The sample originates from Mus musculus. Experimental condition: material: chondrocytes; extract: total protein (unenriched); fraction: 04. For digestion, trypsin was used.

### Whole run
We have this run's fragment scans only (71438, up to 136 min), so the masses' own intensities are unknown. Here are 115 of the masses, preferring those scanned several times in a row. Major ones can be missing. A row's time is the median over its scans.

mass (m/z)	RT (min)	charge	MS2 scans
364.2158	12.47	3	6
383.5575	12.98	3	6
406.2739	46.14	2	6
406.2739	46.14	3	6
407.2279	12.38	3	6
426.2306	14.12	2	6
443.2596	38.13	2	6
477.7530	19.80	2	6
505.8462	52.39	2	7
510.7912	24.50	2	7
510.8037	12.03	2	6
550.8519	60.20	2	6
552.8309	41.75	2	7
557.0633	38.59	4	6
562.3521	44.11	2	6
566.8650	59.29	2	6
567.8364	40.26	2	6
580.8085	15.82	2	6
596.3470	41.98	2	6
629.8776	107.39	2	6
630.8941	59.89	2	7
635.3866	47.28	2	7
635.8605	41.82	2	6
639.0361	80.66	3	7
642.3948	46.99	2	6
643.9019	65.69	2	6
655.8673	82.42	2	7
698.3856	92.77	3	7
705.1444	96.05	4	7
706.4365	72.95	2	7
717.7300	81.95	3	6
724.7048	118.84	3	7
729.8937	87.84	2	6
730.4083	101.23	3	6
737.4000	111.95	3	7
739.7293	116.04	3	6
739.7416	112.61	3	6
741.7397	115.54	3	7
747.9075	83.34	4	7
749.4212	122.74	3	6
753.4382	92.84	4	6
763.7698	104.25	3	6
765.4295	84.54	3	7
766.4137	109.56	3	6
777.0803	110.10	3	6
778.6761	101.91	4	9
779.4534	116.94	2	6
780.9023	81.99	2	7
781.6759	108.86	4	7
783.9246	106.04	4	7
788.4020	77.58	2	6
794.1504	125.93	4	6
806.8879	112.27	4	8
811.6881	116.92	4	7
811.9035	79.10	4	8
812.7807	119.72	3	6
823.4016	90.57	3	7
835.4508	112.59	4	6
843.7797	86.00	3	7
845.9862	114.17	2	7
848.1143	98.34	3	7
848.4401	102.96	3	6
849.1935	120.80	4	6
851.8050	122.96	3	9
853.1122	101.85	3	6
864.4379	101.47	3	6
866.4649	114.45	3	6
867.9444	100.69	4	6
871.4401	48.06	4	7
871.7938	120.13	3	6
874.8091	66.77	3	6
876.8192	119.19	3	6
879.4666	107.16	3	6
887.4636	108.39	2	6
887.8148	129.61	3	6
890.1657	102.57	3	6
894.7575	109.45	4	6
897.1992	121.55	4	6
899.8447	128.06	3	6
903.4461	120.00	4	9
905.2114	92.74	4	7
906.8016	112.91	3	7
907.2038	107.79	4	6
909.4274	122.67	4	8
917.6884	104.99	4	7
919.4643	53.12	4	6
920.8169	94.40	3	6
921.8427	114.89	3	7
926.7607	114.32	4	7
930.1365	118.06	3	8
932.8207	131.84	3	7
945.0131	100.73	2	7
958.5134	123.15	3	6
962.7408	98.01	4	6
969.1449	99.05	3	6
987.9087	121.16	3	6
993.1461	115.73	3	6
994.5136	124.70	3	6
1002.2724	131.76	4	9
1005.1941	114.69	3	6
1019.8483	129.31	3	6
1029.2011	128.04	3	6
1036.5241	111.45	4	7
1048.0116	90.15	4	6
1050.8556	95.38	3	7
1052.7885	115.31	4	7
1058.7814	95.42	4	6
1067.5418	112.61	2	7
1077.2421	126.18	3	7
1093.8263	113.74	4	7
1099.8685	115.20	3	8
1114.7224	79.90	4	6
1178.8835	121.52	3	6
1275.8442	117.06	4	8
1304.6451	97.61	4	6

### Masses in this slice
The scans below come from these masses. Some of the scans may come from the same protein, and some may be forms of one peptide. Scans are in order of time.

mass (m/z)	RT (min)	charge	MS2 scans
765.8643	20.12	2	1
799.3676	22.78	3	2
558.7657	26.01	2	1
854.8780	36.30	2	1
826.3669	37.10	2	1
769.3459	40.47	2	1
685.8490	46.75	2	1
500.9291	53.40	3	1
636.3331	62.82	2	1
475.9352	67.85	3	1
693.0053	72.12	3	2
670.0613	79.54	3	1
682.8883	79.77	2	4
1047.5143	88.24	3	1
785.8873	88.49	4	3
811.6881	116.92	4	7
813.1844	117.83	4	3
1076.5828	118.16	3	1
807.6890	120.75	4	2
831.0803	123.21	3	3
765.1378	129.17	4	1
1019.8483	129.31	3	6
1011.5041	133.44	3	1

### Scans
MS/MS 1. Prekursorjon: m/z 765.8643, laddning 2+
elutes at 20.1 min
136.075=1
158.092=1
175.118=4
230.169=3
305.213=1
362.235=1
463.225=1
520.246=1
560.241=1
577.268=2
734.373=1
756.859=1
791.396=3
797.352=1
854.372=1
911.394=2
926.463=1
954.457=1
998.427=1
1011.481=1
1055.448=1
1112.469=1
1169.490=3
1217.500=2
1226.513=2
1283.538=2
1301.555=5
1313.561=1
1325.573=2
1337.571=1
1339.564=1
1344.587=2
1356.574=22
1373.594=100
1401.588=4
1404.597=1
Best match: [+304.2071]-GGGGSGGGYGGGSGSR, probability 0.99
Source protein: Keratin, type I cytoskeletal 9 (KRT9, P35527, Homo sapiens) (or a close relative), a common contaminant
Fragment ions: [(136.08, "Imm-Y"), (158.09, "y1-NH3"), (175.12, "y1"), (305.21, "tag ion"), (362.24, "b1"), (463.23, "y5"), (520.25, "y6"), (560.24, "y7-NH3"), (577.27, "y7"), (734.37, "b7"), (756.86, "parent-H2O^2"), (791.40, "b8"), (797.35, "y9"), (854.37, "y10"), (911.39, "y11"), (926.46, "a9"), (954.46, "b9"), (998.43, "y12"), (1011.48, "b10"), (1055.45, "y13"), (1112.47, "y14"), (1169.49, "y15")]

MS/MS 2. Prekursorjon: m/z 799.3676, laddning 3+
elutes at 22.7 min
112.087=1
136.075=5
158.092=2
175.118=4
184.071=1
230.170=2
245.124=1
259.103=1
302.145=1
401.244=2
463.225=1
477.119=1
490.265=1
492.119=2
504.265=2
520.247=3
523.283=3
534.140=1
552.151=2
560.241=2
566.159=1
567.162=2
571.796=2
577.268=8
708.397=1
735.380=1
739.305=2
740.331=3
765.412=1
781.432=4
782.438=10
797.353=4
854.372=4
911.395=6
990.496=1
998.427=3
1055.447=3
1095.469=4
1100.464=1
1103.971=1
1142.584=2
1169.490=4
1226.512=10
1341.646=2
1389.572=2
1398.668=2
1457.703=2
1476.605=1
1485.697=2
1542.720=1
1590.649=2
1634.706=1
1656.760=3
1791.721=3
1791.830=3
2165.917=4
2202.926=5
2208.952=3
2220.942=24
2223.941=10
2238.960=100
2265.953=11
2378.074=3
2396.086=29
Relative to scan 1, the neutral mass is about 865.37 Da heavier. The peaks in common include scan 1's y6, y7, y9, y10, y11, y12, y13 and y15. Moved by the same mass: that scan's b8 to 1656.76 (b18 here).
Best match: [+304.2071]-GSRGGSGGSYGGGGSGGGYGGGSGSR, probability 0.99
Source protein: Keratin, type I cytoskeletal 9 (KRT9, P35527, Homo sapiens) (or a close relative), a common contaminant
Fragment ions: [(112.09, "Imm-R-NH3"), (136.08, "Imm-Y"), (158.09, "y1-NH3"), (175.12, "y1"), (245.12, "y2-NH3"), (259.10, "internal GGSG"), (302.15, "y3-NH3"), (463.23, "y5"), (504.27, "b9^2"), (520.25, "y6"), (560.24, "y7-NH3"), (577.27, "y7"), (740.33, "y8"), (797.35, "y9"), (854.37, "y10"), (911.40, "y11"), (990.50, "b9-NH3"), (998.43, "y12"), (1055.45, "y13"), (1169.49, "y15"), (1226.51, "y16"), (1341.65, "b13"), (1389.57, "y17"), (1398.67, "b14"), (1457.70, "a15"), (1476.61, "y18"), (1485.70, "b15"), (1542.72, "b16"), (1590.65, "y20"), (1656.76, "b18"), (1791.72, "y23"), (2396.09, "parent")]

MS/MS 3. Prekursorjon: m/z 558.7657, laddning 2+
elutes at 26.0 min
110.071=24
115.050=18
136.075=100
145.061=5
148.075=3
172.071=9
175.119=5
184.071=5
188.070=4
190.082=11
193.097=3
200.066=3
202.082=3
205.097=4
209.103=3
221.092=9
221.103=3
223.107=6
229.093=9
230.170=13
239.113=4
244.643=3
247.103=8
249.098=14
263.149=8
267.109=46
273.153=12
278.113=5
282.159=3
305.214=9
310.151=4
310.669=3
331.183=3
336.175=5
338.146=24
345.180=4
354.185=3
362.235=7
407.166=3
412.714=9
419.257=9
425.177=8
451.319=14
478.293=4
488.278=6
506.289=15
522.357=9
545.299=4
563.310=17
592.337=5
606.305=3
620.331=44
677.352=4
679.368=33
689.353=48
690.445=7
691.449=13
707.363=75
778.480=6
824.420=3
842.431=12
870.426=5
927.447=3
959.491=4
Best match: [+304.2071]-GGSGGSYGGGG, probability 0.99
Source protein: Keratin, type I cytoskeletal 9 (KRT9, P35527, Homo sapiens) (or a close relative), a common contaminant
Fragment ions: [(115.05, "y2-H2O"), (136.08, "Imm-Y"), (145.06, "internal GS"), (172.07, "y3-H2O"), (184.07, "internal GSG-H2O"), (190.08, "y3"), (193.10, "internal YG-CO"), (202.08, "internal GSG"), (221.09, "internal YG"), (229.09, "y4-H2O"), (247.10, "y4"), (278.11, "internal YGG"), (305.21, "tag ion"), (362.24, "b1"), (419.26, "b2"), (478.29, "a3"), (488.28, "b3-H2O"), (506.29, "b3"), (545.30, "b4-H2O"), (563.31, "b4"), (592.34, "a5"), (620.33, "b5"), (679.37, "a6"), (689.35, "b6-H2O"), (707.36, "b6"), (842.43, "a7"), (870.43, "b7"), (927.45, "b8")]

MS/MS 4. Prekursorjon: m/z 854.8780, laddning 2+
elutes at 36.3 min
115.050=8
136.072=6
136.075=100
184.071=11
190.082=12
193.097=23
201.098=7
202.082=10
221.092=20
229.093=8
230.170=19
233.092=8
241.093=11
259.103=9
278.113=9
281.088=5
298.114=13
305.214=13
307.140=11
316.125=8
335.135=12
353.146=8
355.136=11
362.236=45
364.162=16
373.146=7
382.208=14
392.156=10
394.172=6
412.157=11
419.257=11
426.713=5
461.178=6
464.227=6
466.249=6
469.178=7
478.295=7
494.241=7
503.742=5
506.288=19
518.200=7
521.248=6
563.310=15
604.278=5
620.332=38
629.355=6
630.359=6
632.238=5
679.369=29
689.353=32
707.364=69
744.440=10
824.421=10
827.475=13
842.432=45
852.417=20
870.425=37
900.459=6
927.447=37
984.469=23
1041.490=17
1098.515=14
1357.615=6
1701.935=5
Compared with scan 3, this peptide measures about 592.22 Da heavier. Recurring here: scan 3's b2, b3, b4, b5, b6, b7, b8 and y3.
Best match: [+304.2071]-GGSGGSYGGGGSGGGYGGG, probability 0.99
Source protein: Keratin, type I cytoskeletal 9 (KRT9, P35527, Homo sapiens) (or a close relative), a common contaminant
Fragment ions: [(115.05, "y2-H2O"), (136.08, "Imm-Y"), (184.07, "internal GSG-H2O"), (190.08, "y3"), (193.10, "internal YG-CO"), (202.08, "internal GSG"), (221.09, "internal YG"), (229.09, "internal GGGG"), (259.10, "internal GSGG"), (278.11, "internal YGG"), (305.21, "tag ion"), (335.14, "y4-H2O"), (353.15, "y4"), (362.24, "b1"), (419.26, "b2"), (478.30, "a3"), (506.29, "b3"), (563.31, "b4"), (620.33, "b5"), (679.37, "a6"), (689.35, "b6-H2O"), (707.36, "b6"), (842.43, "a7"), (852.42, "b7-H2O"), (870.43, "b7"), (927.45, "b8"), (984.47, "b9"), (1041.49, "b10"), (1098.52, "b11")]

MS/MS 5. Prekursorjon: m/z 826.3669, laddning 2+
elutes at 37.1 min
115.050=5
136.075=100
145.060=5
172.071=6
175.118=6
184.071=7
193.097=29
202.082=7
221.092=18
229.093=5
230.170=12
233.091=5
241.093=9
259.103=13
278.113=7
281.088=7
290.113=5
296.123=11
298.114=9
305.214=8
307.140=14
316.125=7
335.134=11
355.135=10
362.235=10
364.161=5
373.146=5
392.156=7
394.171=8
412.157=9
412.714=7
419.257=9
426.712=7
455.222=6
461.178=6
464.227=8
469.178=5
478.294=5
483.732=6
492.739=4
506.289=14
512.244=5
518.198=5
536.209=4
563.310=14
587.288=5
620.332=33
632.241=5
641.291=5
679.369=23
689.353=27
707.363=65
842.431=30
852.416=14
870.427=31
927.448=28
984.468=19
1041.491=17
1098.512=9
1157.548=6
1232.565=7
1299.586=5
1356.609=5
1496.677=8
Against scan 4, this peptide measures about 57.02 Da lighter. Recurring here: that scan's b4, b5, b6, b7, b8, b9, b10 and b11. Moved by the same mass: that scan's y4 to 296.12 (y3 here).
Best match: [+304.2071]-GGSGGSYGGGGSGGGYGG, probability 0.99
Source protein: Keratin, type I cytoskeletal 9 (KRT9, P35527, Homo sapiens) (or a close relative), a common contaminant
Fragment ions: [(115.05, "y2-H2O"), (136.08, "Imm-Y"), (145.06, "internal GS"), (172.07, "internal GGG"), (184.07, "internal GSG-H2O"), (193.10, "internal YG-CO"), (202.08, "internal GSG"), (221.09, "internal YG"), (229.09, "internal GGGG"), (259.10, "internal GSGG"), (278.11, "y3-H2O"), (296.12, "y3"), (305.21, "tag ion"), (335.13, "y4-H2O"), (362.24, "b1"), (419.26, "b2"), (478.29, "a3"), (506.29, "b3"), (536.21, "y7-H2O"), (563.31, "b4"), (620.33, "b5"), (679.37, "a6"), (689.35, "b6-H2O"), (707.36, "b6"), (842.43, "a7"), (852.42, "b7-H2O"), (870.43, "b7"), (927.45, "b8"), (984.47, "b9"), (1041.49, "b10"), (1098.51, "b11"), (1299.59, "b14"), (1356.61, "b15")]

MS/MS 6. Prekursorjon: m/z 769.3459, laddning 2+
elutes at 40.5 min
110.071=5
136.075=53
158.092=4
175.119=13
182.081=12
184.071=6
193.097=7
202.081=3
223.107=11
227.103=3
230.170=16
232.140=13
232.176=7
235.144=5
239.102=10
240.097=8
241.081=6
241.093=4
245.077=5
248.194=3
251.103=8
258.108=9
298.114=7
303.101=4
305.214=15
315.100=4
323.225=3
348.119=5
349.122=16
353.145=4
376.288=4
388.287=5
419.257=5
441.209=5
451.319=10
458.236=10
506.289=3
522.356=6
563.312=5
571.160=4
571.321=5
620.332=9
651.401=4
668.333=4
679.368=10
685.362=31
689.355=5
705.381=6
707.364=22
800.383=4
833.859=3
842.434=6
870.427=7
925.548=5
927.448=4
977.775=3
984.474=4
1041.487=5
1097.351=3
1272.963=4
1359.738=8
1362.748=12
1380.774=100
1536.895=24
Against scan 5, this peptide measures about 114.04 Da lighter. The peaks in common include that scan's b3, b4, b5, b6, b7, b8, b9 and b10. Shifted by that mass: scan 5's y3 to 182.08 (y1 here).
Best match: [+304.2071]-GGSGGSYGGGGSGGGY, probability 0.99
Source protein: Keratin, type I cytoskeletal 9 (KRT9, P35527, Homo sapiens) (or a close relative), a common contaminant
Fragment ions: [(136.08, "Imm-Y"), (182.08, "y1"), (184.07, "internal GSG-H2O"), (202.08, "internal GSG"), (239.10, "y2"), (305.21, "tag ion"), (353.15, "y4"), (419.26, "b2"), (506.29, "b3"), (563.31, "b4"), (620.33, "b5"), (679.37, "a6"), (689.36, "b6-H2O"), (707.36, "b6"), (842.43, "a7"), (870.43, "b7"), (927.45, "b8"), (984.47, "b9"), (1041.49, "b10")]

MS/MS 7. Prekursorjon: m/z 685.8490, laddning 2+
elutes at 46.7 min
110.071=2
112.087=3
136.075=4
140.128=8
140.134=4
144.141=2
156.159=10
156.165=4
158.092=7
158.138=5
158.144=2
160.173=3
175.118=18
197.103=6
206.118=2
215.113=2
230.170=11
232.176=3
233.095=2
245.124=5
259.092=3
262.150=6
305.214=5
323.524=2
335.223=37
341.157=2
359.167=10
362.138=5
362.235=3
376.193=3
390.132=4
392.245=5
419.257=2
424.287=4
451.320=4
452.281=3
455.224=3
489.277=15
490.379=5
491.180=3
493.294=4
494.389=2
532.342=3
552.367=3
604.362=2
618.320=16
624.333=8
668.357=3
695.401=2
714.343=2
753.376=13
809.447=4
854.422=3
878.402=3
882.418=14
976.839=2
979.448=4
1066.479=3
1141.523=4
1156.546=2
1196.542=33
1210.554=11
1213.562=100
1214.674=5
Best match: [+304.2071]-STMQ[+0.9840]ELNSR, probability 0.99
Source protein: Keratin, type I cytoskeletal 9 (KRT9, P35527, Homo sapiens) (or a close relative), a common contaminant
Fragment ions: [(112.09, "Imm-R-NH3"), (158.09, "y1-NH3"), (175.12, "y1"), (245.12, "y2-NH3"), (262.15, "y2"), (305.21, "tag ion"), (359.17, "y3-NH3"), (362.14, "internal TMQ[+0.9840]"), (376.19, "y3"), (390.13, "internal MQ[+0.9840]E"), (392.25, "b1"), (489.28, "y4"), (491.18, "internal TMQ[+0.9840]E"), (493.29, "b2"), (618.32, "y5"), (624.33, "b3"), (753.38, "b4"), (854.42, "a5"), (878.40, "y7"), (882.42, "b5"), (979.45, "y8")]

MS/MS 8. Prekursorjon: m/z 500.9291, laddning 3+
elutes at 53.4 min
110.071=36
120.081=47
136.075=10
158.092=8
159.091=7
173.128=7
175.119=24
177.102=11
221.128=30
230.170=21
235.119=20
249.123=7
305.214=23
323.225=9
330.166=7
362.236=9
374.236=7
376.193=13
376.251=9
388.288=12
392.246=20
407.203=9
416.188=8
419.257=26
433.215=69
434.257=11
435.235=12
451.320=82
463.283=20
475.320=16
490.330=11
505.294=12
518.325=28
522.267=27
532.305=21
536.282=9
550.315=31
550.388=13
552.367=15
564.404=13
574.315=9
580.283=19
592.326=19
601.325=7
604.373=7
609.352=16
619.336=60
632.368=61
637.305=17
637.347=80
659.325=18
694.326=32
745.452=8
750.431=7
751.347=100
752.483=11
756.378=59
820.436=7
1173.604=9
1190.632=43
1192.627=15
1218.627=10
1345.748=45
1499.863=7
Best match: [+304.2071]-SASSLGGGFGGGSR, probability 0.99
Source protein: Keratin, type I cytoskeletal 9 (KRT9, P35527, Homo sapiens) (or a close relative), a common contaminant
Fragment ions: [(120.08, "Imm-F"), (158.09, "y1-NH3"), (175.12, "y1"), (305.21, "tag ion"), (376.19, "y4"), (392.25, "b1"), (416.19, "y5-NH3"), (433.22, "y5"), (463.28, "b2"), (532.31, "b3-H2O"), (550.32, "b3"), (580.28, "y6"), (609.35, "a4"), (619.34, "b4-H2O"), (637.31, "y7"), (637.35, "b4"), (694.33, "y8"), (750.43, "b5"), (751.35, "y9")]

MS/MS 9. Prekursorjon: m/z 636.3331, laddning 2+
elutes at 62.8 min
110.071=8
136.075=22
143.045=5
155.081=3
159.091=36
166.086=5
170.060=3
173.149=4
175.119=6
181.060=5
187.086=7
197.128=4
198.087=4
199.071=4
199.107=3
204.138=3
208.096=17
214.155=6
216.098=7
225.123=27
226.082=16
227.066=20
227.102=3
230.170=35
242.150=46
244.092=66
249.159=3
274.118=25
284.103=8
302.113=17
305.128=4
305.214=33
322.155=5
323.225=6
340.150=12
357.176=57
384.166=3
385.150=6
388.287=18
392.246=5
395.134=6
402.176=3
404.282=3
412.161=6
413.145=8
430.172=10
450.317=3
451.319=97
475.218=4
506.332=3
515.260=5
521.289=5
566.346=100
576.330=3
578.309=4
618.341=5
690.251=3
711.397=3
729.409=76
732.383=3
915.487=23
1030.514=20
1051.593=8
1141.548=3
Best match: IQDWYDK[+304.2071], probability 0.98
Source protein: Keratin, type I cytoskeletal 9 (KRT9, P35527, Homo sapiens) (or a close relative), a common contaminant
Fragment ions: [(136.08, "Imm-Y"), (159.09, "Imm-W"), (214.16, "a2"), (216.10, "internal QD-CO"), (225.12, "b2-NH3"), (242.15, "b2"), (244.09, "internal QD"), (274.12, "internal DW-CO"), (302.11, "internal DW"), (305.21, "tag ion"), (340.15, "b3-NH3"), (357.18, "b3"), (430.17, "internal QDW"), (451.32, "y1"), (566.35, "y2"), (711.40, "y3-H2O"), (729.41, "y3"), (915.49, "y4"), (1030.51, "y5"), (1141.55, "y6-NH3")]

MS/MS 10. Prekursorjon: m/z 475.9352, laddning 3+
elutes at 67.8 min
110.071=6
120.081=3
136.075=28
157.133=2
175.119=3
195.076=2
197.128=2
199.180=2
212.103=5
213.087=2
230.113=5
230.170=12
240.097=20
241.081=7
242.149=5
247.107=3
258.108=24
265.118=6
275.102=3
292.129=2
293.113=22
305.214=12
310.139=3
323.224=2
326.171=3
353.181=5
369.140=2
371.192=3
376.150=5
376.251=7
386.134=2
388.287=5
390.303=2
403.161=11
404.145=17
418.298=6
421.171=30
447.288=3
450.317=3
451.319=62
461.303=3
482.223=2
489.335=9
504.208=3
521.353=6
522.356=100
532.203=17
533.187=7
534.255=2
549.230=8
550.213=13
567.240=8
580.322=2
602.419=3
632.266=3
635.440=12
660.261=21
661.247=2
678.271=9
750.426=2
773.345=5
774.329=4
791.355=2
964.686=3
Best match: QEYEQLIAK[+304.2071], probability 0.99
Source protein: Keratin, type I cytoskeletal 9 (KRT9, P35527, Homo sapiens) (or a close relative), a common contaminant
Fragment ions: [(136.08, "Imm-Y"), (230.11, "a2"), (240.10, "b2-H2O"), (241.08, "b2-NH3"), (242.15, "internal QL"), (258.11, "b2"), (265.12, "internal EY-CO"), (275.10, "internal EY-H2O"), (293.11, "internal EY"), (305.21, "tag ion"), (353.18, "internal EQL-H2O"), (371.19, "internal EQL"), (403.16, "b3-H2O"), (404.15, "b3-NH3"), (421.17, "b3"), (451.32, "y1"), (522.36, "y2"), (532.20, "b4-H2O"), (533.19, "b4-NH3"), (534.26, "internal YEQL"), (550.21, "b4"), (635.44, "y3"), (660.26, "b5-H2O"), (661.25, "b5-NH3"), (678.27, "b5"), (773.35, "b6-H2O"), (774.33, "b6-NH3"), (791.36, "b6")]

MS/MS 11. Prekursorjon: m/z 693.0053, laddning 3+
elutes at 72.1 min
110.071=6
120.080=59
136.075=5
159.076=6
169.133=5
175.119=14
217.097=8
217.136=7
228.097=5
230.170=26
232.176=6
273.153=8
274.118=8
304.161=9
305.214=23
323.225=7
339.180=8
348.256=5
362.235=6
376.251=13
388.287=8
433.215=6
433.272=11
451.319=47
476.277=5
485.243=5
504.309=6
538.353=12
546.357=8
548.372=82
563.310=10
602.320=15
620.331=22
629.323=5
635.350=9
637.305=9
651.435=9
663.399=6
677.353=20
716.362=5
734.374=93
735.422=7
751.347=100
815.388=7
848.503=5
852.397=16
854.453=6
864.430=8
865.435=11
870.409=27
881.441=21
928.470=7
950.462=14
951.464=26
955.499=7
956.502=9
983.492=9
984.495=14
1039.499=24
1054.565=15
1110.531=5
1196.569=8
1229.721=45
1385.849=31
Compared with scan 8, this peptide measures about 576.23 Da heavier. The peaks in common include scan 8's y1, y5, y7 and y9.
Best match: [+304.2071]-GGGSGGGFSASSLGGGFGGGSR, probability 0.99
Source protein: Keratin, type I cytoskeletal 9 (KRT9, P35527, Homo sapiens) (or a close relative), a common contaminant
Fragment ions: [(120.08, "Imm-F"), (159.08, "internal SA"), (175.12, "y1"), (305.21, "tag ion"), (362.24, "b1"), (433.22, "y5"), (476.28, "b3"), (563.31, "b4"), (602.32, "b5-H2O"), (620.33, "b5"), (637.31, "y7"), (677.35, "b6"), (716.36, "b7-H2O"), (734.37, "b7"), (751.35, "y9"), (864.43, "y10"), (881.44, "b8"), (950.46, "b9-H2O"), (951.46, "y11"), (1196.57, "y14")]

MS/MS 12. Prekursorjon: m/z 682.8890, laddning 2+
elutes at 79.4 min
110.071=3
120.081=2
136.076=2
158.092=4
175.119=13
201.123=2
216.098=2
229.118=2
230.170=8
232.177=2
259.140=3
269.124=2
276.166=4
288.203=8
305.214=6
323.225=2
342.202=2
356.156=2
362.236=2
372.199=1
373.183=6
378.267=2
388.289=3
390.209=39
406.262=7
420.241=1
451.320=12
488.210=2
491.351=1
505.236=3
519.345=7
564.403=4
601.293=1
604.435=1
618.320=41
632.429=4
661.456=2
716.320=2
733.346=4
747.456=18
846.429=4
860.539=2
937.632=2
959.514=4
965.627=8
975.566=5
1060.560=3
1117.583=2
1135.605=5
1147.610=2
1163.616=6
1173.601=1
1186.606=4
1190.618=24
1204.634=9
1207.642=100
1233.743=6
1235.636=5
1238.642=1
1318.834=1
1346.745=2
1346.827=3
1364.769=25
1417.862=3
Best match: [+304.2071]-TLLDIDNTR, probability 0.99
Source protein: Keratin, type I cytoskeletal 9 (KRT9, P35527, Homo sapiens) (or a close relative), a common contaminant
Fragment ions: [(158.09, "y1-NH3"), (175.12, "y1"), (259.14, "y2-NH3"), (276.17, "y2"), (305.21, "tag ion"), (342.20, "internal LLD"), (372.20, "y3-H2O"), (373.18, "y3-NH3"), (378.27, "a1"), (390.21, "y3"), (406.26, "b1"), (488.21, "y4-NH3"), (491.35, "a2"), (505.24, "y4"), (519.35, "b2"), (601.29, "y5-NH3"), (604.44, "a3"), (618.32, "y5"), (632.43, "b3"), (716.32, "y6-NH3"), (733.35, "y6"), (747.46, "b4"), (846.43, "y7"), (860.54, "b5"), (959.51, "y8"), (975.57, "b6"), (1364.77, "parent")]

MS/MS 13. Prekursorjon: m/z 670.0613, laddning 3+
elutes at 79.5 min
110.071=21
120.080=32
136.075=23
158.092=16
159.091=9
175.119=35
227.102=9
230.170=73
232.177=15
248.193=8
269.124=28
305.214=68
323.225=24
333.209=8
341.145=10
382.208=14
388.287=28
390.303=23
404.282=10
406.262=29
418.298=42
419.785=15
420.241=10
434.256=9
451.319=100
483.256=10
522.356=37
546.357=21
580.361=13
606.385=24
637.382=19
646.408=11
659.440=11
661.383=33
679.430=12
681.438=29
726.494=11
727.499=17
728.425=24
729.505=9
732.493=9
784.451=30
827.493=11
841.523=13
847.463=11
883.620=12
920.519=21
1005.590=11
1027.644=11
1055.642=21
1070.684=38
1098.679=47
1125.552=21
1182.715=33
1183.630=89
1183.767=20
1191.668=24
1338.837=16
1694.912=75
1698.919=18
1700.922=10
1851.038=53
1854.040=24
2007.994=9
Best match: [+304.2071]-IQDWYDK[+304.2071]K[+304.2071], probability 0.99
Source protein: Keratin, type I cytoskeletal 9 (KRT9, P35527, Homo sapiens) (or a close relative), a common contaminant
Fragment ions: [(136.08, "Imm-Y"), (159.09, "Imm-W"), (305.21, "tag ion"), (390.30, "a1"), (418.30, "b1"), (451.32, "y1"), (546.36, "b2"), (661.38, "b3"), (847.46, "b4"), (883.62, "y2"), (1125.55, "b6")]

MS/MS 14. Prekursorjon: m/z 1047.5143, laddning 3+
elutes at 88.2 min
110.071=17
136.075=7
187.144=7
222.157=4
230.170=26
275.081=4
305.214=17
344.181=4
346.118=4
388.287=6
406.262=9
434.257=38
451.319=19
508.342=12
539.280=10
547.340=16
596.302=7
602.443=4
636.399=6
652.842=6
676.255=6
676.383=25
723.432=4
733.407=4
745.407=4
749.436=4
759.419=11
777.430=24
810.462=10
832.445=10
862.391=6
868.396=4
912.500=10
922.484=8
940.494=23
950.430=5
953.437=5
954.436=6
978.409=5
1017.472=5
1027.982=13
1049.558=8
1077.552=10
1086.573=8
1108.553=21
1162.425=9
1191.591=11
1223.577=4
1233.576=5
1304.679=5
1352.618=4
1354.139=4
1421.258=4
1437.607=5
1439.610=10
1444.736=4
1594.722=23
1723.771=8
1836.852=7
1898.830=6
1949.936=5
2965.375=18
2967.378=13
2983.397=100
Best match: [+304.2071]-EIETYHNLLEGGQEDFESSGAGK[+304.2071], carrying a sodium ion in place of a proton (+21.982 Da) at an undetermined site, probability 0.90
Source protein: Keratin, type I cytoskeletal 9 (KRT9, P35527, Homo sapiens) (or a close relative), a common contaminant
Fragment ions: [(110.07, "Imm-H"), (136.08, "Imm-Y"), (305.21, "tag ion"), (344.18, "internal IET"), (406.26, "a1"), (434.26, "b1"), (451.32, "y1"), (508.34, "y2"), (539.28, "b6^2"), (547.34, "b2"), (596.30, "b7^2"), (636.40, "y4"), (652.84, "b8^2"), (676.38, "b3"), (723.43, "y5"), (749.44, "a4"), (759.42, "b4-H2O"), (777.43, "b4"), (810.46, "y6"), (862.39, "y14^2"), (912.50, "a5"), (922.48, "b5-H2O"), (940.49, "b5"), (1027.98, "b15^2"), (1049.56, "a6"), (1077.55, "b6"), (1086.57, "y8"), (1191.59, "b7"), (1223.58, "y9"), (1304.68, "b8"), (1352.62, "y10"), (1354.14, "y22^2"), (1594.72, "y13"), (1723.77, "y14"), (1836.85, "y15"), (1949.94, "y16")]

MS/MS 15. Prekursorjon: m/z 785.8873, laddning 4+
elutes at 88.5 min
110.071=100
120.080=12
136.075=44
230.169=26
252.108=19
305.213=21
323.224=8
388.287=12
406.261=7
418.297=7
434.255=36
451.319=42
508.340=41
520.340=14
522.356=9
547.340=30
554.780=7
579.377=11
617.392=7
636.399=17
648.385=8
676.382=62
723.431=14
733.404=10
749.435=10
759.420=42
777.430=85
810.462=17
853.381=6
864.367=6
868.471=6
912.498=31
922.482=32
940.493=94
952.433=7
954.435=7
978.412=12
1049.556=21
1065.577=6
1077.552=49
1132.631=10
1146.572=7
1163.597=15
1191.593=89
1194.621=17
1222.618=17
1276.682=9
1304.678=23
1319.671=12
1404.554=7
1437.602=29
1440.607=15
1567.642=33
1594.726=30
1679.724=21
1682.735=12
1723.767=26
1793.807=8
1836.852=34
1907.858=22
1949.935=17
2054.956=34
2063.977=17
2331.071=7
Same neutral mass as scan 14, at another charge and at about the same time. A modification may sit on another residue here, which would move the fragments between the two sites. Recurring here: scan 14's y2, y4, y5, y6, y13, y14, y15 and y16.
Best match: [+304.2071]-EIETYHNLLEGGQEDFESSGAGK[+304.2071] plus a sodium ion in place of a proton (+21.982 Da), site not determined, probability 0.90
Source protein: Keratin, type I cytoskeletal 9 (KRT9, P35527, Homo sapiens) (or a close relative), a common contaminant
Fragment ions: [(110.07, "Imm-H"), (120.08, "Imm-F"), (136.08, "Imm-Y"), (252.11, "internal HN"), (305.21, "tag ion"), (406.26, "a1"), (434.26, "b1"), (451.32, "y1"), (508.34, "y2"), (547.34, "b2"), (554.78, "y8^2"), (579.38, "y3"), (636.40, "y4"), (648.39, "a3"), (676.38, "b3"), (723.43, "y5"), (749.44, "a4"), (759.42, "b4-H2O"), (777.43, "b4"), (810.46, "y6"), (853.38, "y14-H2O^2"), (912.50, "a5"), (922.48, "b5-H2O"), (940.49, "b5"), (1049.56, "a6"), (1077.55, "b6"), (1163.60, "a7"), (1191.59, "b7"), (1276.68, "a8"), (1304.68, "b8"), (1594.73, "y13"), (1723.77, "y14"), (1836.85, "y15"), (1949.94, "y16"), (2063.98, "y17"), (2331.07, "b17")]

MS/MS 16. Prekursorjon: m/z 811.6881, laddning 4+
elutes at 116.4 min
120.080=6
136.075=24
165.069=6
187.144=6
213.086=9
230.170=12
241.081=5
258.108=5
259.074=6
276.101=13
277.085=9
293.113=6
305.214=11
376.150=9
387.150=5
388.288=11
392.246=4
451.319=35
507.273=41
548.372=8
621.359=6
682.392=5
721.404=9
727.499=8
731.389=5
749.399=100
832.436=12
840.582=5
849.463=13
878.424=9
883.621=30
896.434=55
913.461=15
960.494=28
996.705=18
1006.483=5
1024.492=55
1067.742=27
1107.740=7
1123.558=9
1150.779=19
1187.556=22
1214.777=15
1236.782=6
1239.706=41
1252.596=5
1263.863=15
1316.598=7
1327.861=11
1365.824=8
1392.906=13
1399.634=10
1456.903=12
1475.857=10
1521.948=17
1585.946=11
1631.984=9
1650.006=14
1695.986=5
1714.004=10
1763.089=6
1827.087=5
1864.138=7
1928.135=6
Best match: [+304.2071]-SDLEM[+15.9949]QYETLQEELM[+15.9949]ALK[+304.2071]K[+304.2071], probability 0.99
Source protein: Keratin, type I cytoskeletal 9 (KRT9, P35527, Homo sapiens) (or a close relative), a common contaminant
Fragment ions: [(136.08, "Imm-Y"), (258.11, "internal QE"), (259.07, "internal EM[+15.9949]-H2O"), (276.10, "internal M[+15.9949]Q"), (277.09, "internal EM[+15.9949]"), (293.11, "internal YE"), (305.21, "tag ion"), (387.15, "internal QEE"), (392.25, "b1"), (451.32, "y1"), (507.27, "b2"), (721.40, "a4"), (731.39, "b4-H2O"), (749.40, "b4"), (832.44, "b5-CH4SO"), (878.42, "b5-H2O"), (883.62, "y2"), (896.43, "b5"), (960.49, "b6-CH4SO"), (996.71, "y3"), (1006.48, "b6-H2O"), (1024.49, "b6"), (1067.74, "y4"), (1123.56, "b7-CH4SO"), (1150.78, "y5-CH4SO"), (1187.56, "b7"), (1214.78, "y5"), (1252.60, "b8-CH4SO"), (1263.86, "y6-CH4SO"), (1316.60, "b8"), (1327.86, "y6"), (1392.91, "y7-CH4SO"), (1399.63, "b9-H2O"), (1456.90, "y7"), (1521.95, "y8-CH4SO"), (1585.95, "y8"), (1650.01, "y9-CH4SO"), (1695.99, "y9-H2O"), (1714.00, "y9"), (1763.09, "y10-CH4SO"), (1827.09, "y10"), (1864.14, "y11-CH4SO"), (1928.14, "y11")]

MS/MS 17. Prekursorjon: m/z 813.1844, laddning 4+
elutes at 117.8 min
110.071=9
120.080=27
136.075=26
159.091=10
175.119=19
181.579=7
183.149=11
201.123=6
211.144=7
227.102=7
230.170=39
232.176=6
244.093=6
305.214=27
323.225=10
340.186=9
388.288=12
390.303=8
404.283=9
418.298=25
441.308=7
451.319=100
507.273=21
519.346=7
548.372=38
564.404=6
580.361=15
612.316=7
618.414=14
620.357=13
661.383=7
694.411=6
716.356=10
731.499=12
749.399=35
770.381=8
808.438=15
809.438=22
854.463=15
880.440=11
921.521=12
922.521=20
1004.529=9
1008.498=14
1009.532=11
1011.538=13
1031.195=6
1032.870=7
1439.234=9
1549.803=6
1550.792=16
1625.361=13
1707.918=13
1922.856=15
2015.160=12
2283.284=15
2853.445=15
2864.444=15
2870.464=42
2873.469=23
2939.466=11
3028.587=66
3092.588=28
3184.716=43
Best match: [+304.2071]-SDLEMQYETLQEELM[+15.9949]ALK[+304.2071]K[+304.2071] with a sodium ion in place of a proton (+21.982 Da); the site is not settled, probability 0.40; else something unlisted, probability 0.60
Source protein: Keratin, type I cytoskeletal 9 (KRT9, P35527, Homo sapiens) (or a close relative), a common contaminant, if the peptide is right
Fragment ions: [(136.08, "Imm-Y"), (305.21, "tag ion"), (451.32, "y1"), (507.27, "b2"), (620.36, "b3"), (749.40, "b4"), (880.44, "b5"), (1008.50, "b6"), (1625.36, "parent^2"), (1922.86, "b13"), (2015.16, "y12-CH4SO")]

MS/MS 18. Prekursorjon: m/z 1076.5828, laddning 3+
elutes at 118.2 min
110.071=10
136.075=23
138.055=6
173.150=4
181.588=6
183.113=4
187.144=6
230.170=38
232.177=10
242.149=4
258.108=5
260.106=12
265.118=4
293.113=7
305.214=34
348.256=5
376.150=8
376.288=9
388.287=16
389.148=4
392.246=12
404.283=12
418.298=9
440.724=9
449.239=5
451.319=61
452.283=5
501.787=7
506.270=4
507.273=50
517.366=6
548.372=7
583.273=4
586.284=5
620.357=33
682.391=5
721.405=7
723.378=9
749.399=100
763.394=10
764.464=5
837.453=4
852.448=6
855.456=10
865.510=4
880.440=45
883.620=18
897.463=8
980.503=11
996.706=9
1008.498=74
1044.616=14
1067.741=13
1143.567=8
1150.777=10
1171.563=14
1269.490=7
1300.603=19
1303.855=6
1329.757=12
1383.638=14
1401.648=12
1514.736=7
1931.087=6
Against scan 16, the neutral mass is about 16.00 Da lighter. Shared peaks include that scan's b1, b2, b4, y1, y2, y3 and y4. Shifted by that mass: scan 16's b5 to 880.44, b6 to 1008.50, b7 to 1171.56, b8 to 1300.60.
Best match: [+304.2071]-SDLEMQYETLQEELM[+15.9949]ALK[+304.2071]K[+304.2071], probability 0.99
Source protein: Keratin, type I cytoskeletal 9 (KRT9, P35527, Homo sapiens) (or a close relative), a common contaminant
Fragment ions: [(136.08, "Imm-Y"), (242.15, "internal LQ"), (258.11, "internal QE"), (260.11, "internal MQ"), (265.12, "internal YE-CO"), (293.11, "internal YE"), (305.21, "tag ion"), (389.15, "internal EMQ"), (392.25, "b1"), (451.32, "y1"), (507.27, "b2"), (620.36, "b3"), (721.41, "a4"), (749.40, "b4"), (764.46, "internal M[+15.9949]ALK[+304.2071]"), (852.45, "a5"), (880.44, "b5"), (883.62, "y2"), (980.50, "a6"), (996.71, "y3"), (1008.50, "b6"), (1067.74, "y4"), (1143.57, "a7"), (1150.78, "y5-CH4SO"), (1171.56, "b7"), (1300.60, "b8"), (1383.64, "b9-H2O"), (1401.65, "b9"), (1514.74, "b10")]

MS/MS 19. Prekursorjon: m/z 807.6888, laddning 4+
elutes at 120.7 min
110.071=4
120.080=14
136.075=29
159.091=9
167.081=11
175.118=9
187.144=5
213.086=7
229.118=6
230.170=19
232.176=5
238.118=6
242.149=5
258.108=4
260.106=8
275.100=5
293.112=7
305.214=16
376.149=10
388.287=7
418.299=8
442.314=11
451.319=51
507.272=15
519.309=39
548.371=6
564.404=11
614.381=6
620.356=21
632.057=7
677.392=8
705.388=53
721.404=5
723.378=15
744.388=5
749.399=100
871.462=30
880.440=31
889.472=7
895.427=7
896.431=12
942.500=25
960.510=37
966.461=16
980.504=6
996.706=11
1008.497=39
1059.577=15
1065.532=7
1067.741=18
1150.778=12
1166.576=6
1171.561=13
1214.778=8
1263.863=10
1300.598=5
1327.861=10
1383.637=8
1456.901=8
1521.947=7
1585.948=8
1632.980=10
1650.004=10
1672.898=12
Same neutral mass as scan 18, in a different charge state, but 3 min later. Recurring here: scan 18's b4, b5, b6, b7, b8, y1, y3 and y4.
Best match: [+304.2071]-SDLEMQYETLQEELM[+15.9949]ALK[+304.2071]K[+304.2071], probability 0.99
Source protein: Keratin, type I cytoskeletal 9 (KRT9, P35527, Homo sapiens) (or a close relative), a common contaminant
Fragment ions: [(136.08, "Imm-Y"), (229.12, "internal DL"), (242.15, "internal LQ"), (258.11, "internal QE"), (260.11, "internal MQ"), (275.10, "internal YE-H2O"), (293.11, "internal YE"), (305.21, "tag ion"), (442.31, "y2^2"), (451.32, "y1"), (507.27, "b2"), (620.36, "b3"), (721.40, "a4"), (749.40, "b4"), (880.44, "b5"), (980.50, "a6"), (996.71, "y3"), (1008.50, "b6"), (1067.74, "y4"), (1150.78, "y5-CH4SO"), (1171.56, "b7"), (1214.78, "y5"), (1263.86, "y6-CH4SO"), (1300.60, "b8"), (1327.86, "y6"), (1383.64, "b9-H2O"), (1456.90, "y7"), (1521.95, "y8-CH4SO"), (1585.95, "y8"), (1650.00, "y9-CH4SO")]

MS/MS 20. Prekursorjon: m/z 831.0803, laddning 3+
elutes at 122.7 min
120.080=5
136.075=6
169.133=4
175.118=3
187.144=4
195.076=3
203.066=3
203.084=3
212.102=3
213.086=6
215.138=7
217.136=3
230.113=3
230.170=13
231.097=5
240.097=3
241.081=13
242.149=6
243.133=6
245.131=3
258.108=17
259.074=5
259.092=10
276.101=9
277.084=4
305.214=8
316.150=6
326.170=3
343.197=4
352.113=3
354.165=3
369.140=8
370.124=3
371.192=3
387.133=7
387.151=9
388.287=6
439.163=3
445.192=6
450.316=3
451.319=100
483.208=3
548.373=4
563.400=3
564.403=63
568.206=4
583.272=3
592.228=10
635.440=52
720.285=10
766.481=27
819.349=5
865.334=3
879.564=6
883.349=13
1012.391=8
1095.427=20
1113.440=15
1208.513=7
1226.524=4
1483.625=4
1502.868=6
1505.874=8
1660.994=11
Best match: SDLEM[+15.9949]QYETLQEELMALK[+304.2071], probability 0.99
Source protein: Keratin, type I cytoskeletal 9 (KRT9, P35527, Homo sapiens) (or a close relative), a common contaminant
Fragment ions: [(136.08, "Imm-Y"), (187.14, "internal TL-CO"), (203.07, "b2"), (203.08, "internal MA"), (213.09, "internal ET-H2O"), (215.14, "internal TL"), (217.14, "internal LM-CO"), (230.11, "internal QE-CO"), (231.10, "internal ET"), (240.10, "internal QE-H2O"), (241.08, "internal EE-H2O"), (242.15, "internal LQ"), (243.13, "internal LE"), (245.13, "internal LM"), (258.11, "internal QE"), (259.07, "internal EM[+15.9949]-H2O"), (259.09, "internal EE"), (276.10, "internal M[+15.9949]Q"), (277.08, "internal EM[+15.9949]"), (305.21, "tag ion"), (316.15, "b3"), (343.20, "internal TLQ"), (369.14, "internal QEE-H2O"), (371.19, "internal LQE"), (387.15, "internal QEE"), (439.16, "internal M[+15.9949]QY"), (445.19, "b4"), (451.32, "y1"), (564.40, "y2"), (568.21, "internal EM[+15.9949]QY"), (592.23, "b5"), (635.44, "y3"), (720.29, "b6"), (766.48, "y4"), (819.35, "b7-CH4SO"), (865.33, "b7-H2O"), (879.56, "y5"), (883.35, "b7"), (1012.39, "b8"), (1095.43, "b9-H2O"), (1113.44, "b9"), (1208.51, "b10-H2O"), (1226.52, "b10"), (1483.63, "b12")]

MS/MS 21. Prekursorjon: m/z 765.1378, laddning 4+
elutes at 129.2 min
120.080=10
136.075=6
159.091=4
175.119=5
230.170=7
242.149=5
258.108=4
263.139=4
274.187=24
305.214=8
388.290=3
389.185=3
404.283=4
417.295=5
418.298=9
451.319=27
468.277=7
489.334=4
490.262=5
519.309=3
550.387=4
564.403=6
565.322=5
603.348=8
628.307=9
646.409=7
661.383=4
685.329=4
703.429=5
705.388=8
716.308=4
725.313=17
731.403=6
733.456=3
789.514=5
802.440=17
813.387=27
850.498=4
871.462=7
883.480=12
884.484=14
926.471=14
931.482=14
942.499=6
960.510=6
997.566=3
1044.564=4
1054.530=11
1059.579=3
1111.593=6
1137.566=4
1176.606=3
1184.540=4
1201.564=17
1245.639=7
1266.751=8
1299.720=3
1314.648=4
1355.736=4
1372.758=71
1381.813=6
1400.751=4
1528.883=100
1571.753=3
Best match: [+304.2071]-YC[+57.0215]GQLQM[+15.9949]IQEQISNLEAQITDVR, probability 0.99
Source protein: Keratin, type I cytoskeletal 9 (KRT9, P35527, Homo sapiens) (or a close relative), a common contaminant
Fragment ions: [(136.08, "Imm-Y"), (175.12, "y1"), (274.19, "y2"), (305.21, "tag ion"), (389.19, "internal LQM[+15.9949]"), (468.28, "b1"), (490.26, "y4"), (603.35, "y5"), (628.31, "b2"), (685.33, "b3"), (731.40, "y6"), (802.44, "y7"), (813.39, "b4"), (926.47, "b5"), (931.48, "y8"), (1044.56, "y9"), (1054.53, "b6"), (1137.57, "b7-CH4SO"), (1184.54, "b7-NH3"), (1201.56, "b7"), (1245.64, "y11"), (1314.65, "b8"), (1571.75, "b10")]

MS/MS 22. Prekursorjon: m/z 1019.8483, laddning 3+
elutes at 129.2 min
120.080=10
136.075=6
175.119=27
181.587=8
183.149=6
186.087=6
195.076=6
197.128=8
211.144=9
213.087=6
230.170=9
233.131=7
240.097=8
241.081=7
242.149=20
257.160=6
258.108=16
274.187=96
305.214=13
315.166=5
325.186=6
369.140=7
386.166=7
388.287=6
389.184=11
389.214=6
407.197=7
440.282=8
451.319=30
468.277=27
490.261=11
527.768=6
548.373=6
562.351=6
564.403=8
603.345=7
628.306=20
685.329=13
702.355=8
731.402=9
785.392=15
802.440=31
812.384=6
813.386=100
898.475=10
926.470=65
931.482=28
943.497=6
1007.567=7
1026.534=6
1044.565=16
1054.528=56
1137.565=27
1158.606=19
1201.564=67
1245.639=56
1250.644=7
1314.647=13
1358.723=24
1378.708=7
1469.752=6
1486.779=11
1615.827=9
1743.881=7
Same neutral mass as scan 21, at another charge and at about the same time. The peaks in common include scan 21's y2, y4, y5, y6, y7, y8, y9 and y11.
Best match: [+304.2071]-YC[+57.0215]GQLQM[+15.9949]IQEQISNLEAQITDVR, probability 0.99
Source protein: Keratin, type I cytoskeletal 9 (KRT9, P35527, Homo sapiens) (or a close relative), a common contaminant
Fragment ions: [(136.08, "Imm-Y"), (175.12, "y1"), (186.09, "internal GQ"), (240.10, "internal QE-H2O"), (242.15, "internal QL"), (257.16, "y2-NH3"), (258.11, "internal QE"), (274.19, "y2"), (305.21, "tag ion"), (315.17, "internal ISN"), (386.17, "internal QEQ"), (389.18, "internal LQM[+15.9949]"), (389.21, "y3"), (440.28, "a1"), (468.28, "b1"), (490.26, "y4"), (603.35, "y5"), (628.31, "b2"), (685.33, "b3"), (731.40, "y6"), (785.39, "a4"), (802.44, "y7"), (813.39, "b4"), (898.48, "a5"), (926.47, "b5"), (931.48, "y8"), (1026.53, "a6"), (1044.57, "y9"), (1054.53, "b6"), (1137.57, "b7-CH4SO"), (1158.61, "y10"), (1201.56, "b7"), (1245.64, "y11"), (1250.64, "b8-CH4SO"), (1314.65, "b8"), (1358.72, "y12"), (1378.71, "b9-CH4SO"), (1469.75, "y13-NH3"), (1486.78, "y13"), (1615.83, "y14"), (1743.88, "y15")]

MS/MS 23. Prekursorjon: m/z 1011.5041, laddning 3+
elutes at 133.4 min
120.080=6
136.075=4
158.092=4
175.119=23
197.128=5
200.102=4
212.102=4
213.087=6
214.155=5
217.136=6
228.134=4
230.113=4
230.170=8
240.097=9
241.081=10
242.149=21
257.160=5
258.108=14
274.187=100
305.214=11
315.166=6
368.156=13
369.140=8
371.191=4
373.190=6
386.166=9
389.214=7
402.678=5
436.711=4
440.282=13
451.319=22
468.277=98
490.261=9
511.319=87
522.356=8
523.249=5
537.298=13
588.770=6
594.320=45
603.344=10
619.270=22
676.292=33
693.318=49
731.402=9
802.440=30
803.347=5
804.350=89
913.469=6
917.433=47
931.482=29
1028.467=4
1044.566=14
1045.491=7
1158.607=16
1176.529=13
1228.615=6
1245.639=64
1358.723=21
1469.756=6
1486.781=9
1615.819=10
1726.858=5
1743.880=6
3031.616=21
Against scan 21, this peptide measures about 25.03 Da lighter. Shared peaks include that scan's y2, y4, y5, y6, y7, y8, y9 and y11. Shifted by that mass: scan 21's b7 to 1176.53.
Best match: [+304.2071]-YC[+47.9847]GQLQMIQEQISNLEAQITDVR, probability 0.90
Source protein: Keratin, type I cytoskeletal 9 (KRT9, P35527, Homo sapiens) (or a close relative), a common contaminant
Fragment ions: [(136.08, "Imm-Y"), (158.09, "y1-NH3"), (175.12, "y1"), (200.10, "internal AQ"), (214.16, "internal QL-CO"), (228.13, "internal NL"), (230.11, "internal QE-CO"), (240.10, "internal QE-H2O"), (242.15, "internal QL"), (257.16, "y2-NH3"), (258.11, "internal QE"), (274.19, "y2"), (305.21, "tag ion"), (315.17, "internal ISN"), (368.16, "internal QEQ-H2O"), (371.19, "internal IQE"), (373.19, "internal LQM"), (386.17, "internal QEQ"), (389.21, "y3"), (440.28, "a1"), (468.28, "b1"), (490.26, "y4"), (603.34, "y5"), (619.27, "b2"), (676.29, "b3"), (731.40, "y6"), (802.44, "y7"), (804.35, "b4"), (913.47, "y8-H2O"), (917.43, "b5"), (931.48, "y8"), (1028.47, "b6-NH3"), (1044.57, "y9"), (1045.49, "b6"), (1158.61, "y10"), (1176.53, "b7"), (1228.62, "y11-NH3"), (1245.64, "y11"), (1358.72, "y12"), (1469.76, "y13-NH3"), (1486.78, "y13"), (1615.82, "y14"), (1726.86, "y15-NH3"), (1743.88, "y15")]

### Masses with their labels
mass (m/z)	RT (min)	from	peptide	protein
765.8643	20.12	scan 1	[+304.2071]-GGGGSGGGYGGGSGSR	KRT9 of Homo sapiens (or a close relative), a contaminant
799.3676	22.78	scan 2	[+304.2071]-GSRGGSGGSYGGGGSGGGYGGGSGSR	KRT9 of Homo sapiens (or a close relative), a contaminant
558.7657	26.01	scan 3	[+304.2071]-GGSGGSYGGGG	KRT9 of Homo sapiens (or a close relative), a contaminant
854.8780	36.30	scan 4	[+304.2071]-GGSGGSYGGGGSGGGYGGG	KRT9 of Homo sapiens (or a close relative), a contaminant
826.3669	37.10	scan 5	[+304.2071]-GGSGGSYGGGGSGGGYGG	KRT9 of Homo sapiens (or a close relative), a contaminant
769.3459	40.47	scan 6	[+304.2071]-GGSGGSYGGGGSGGGY	KRT9 of Homo sapiens (or a close relative), a contaminant
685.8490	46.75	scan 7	[+304.2071]-STMQ[+0.9840]ELNSR	KRT9 of Homo sapiens (or a close relative), a contaminant
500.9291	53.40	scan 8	[+304.2071]-SASSLGGGFGGGSR	KRT9 of Homo sapiens (or a close relative), a contaminant
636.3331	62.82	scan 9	IQDWYDK[+304.2071]	KRT9 of Homo sapiens (or a close relative), a contaminant
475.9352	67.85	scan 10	QEYEQLIAK[+304.2071]	KRT9 of Homo sapiens (or a close relative), a contaminant
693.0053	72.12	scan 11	[+304.2071]-GGGSGGGFSASSLGGGFGGGSR	KRT9 of Homo sapiens (or a close relative), a contaminant
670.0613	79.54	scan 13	[+304.2071]-IQDWYDK[+304.2071]K[+304.2071]	KRT9 of Homo sapiens (or a close relative), a contaminant
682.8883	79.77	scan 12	[+304.2071]-TLLDIDNTR	KRT9 of Homo sapiens (or a close relative), a contaminant
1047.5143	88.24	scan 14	[+304.2071]-EIETYHNLLEGGQEDFESSGAGK[+304.2071] with a sodium ion in place of a proton (+21.982 Da); the site is not settled	KRT9 of Homo sapiens (or a close relative), a contaminant
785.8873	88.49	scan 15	[+304.2071]-EIETYHNLLEGGQEDFESSGAGK[+304.2071] and a sodium ion in place of a proton (+21.982 Da), position not fixed by the fragments	KRT9 of Homo sapiens (or a close relative), a contaminant
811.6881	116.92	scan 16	[+304.2071]-SDLEM[+15.9949]QYETLQEELM[+15.9949]ALK[+304.2071]K[+304.2071]	KRT9 of Homo sapiens (or a close relative), a contaminant
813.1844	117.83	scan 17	[+304.2071]-SDLEMQYETLQEELM[+15.9949]ALK[+304.2071]K[+304.2071], carrying a sodium ion in place of a proton (+21.982 Da) at an undetermined site (only a guess)	KRT9 of Homo sapiens (or a close relative), a contaminant, if the peptide is right
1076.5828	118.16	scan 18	[+304.2071]-SDLEMQYETLQEELM[+15.9949]ALK[+304.2071]K[+304.2071]	KRT9 of Homo sapiens (or a close relative), a contaminant
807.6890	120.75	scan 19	[+304.2071]-SDLEMQYETLQEELM[+15.9949]ALK[+304.2071]K[+304.2071]	KRT9 of Homo sapiens (or a close relative), a contaminant
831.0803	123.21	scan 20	SDLEM[+15.9949]QYETLQEELMALK[+304.2071]	KRT9 of Homo sapiens (or a close relative), a contaminant
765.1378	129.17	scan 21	[+304.2071]-YC[+57.0215]GQLQM[+15.9949]IQEQISNLEAQITDVR	KRT9 of Homo sapiens (or a close relative), a contaminant
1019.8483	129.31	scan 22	[+304.2071]-YC[+57.0215]GQLQM[+15.9949]IQEQISNLEAQITDVR	KRT9 of Homo sapiens (or a close relative), a contaminant
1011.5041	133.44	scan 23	[+304.2071]-YC[+47.9847]GQLQMIQEQISNLEAQITDVR	KRT9 of Homo sapiens (or a close relative), a contaminant

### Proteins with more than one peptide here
- Scans 1, 2, 3, 4, 5, 6, 7, 8, 9, 10, 11, 12, 13, 14, 15, 16, 18, 19, 20, 21, 22 and 23: 17 peptides of Keratin, type I cytoskeletal 9 (KRT9, P35527, Homo sapiens), a common contaminant. These scans cover residues 74-95, 155-163, 185-192, 225-233, 272-290, 328-336, 405-427, 450-472 and 488-513 of its 623 residues. Scan 17 may belong here too.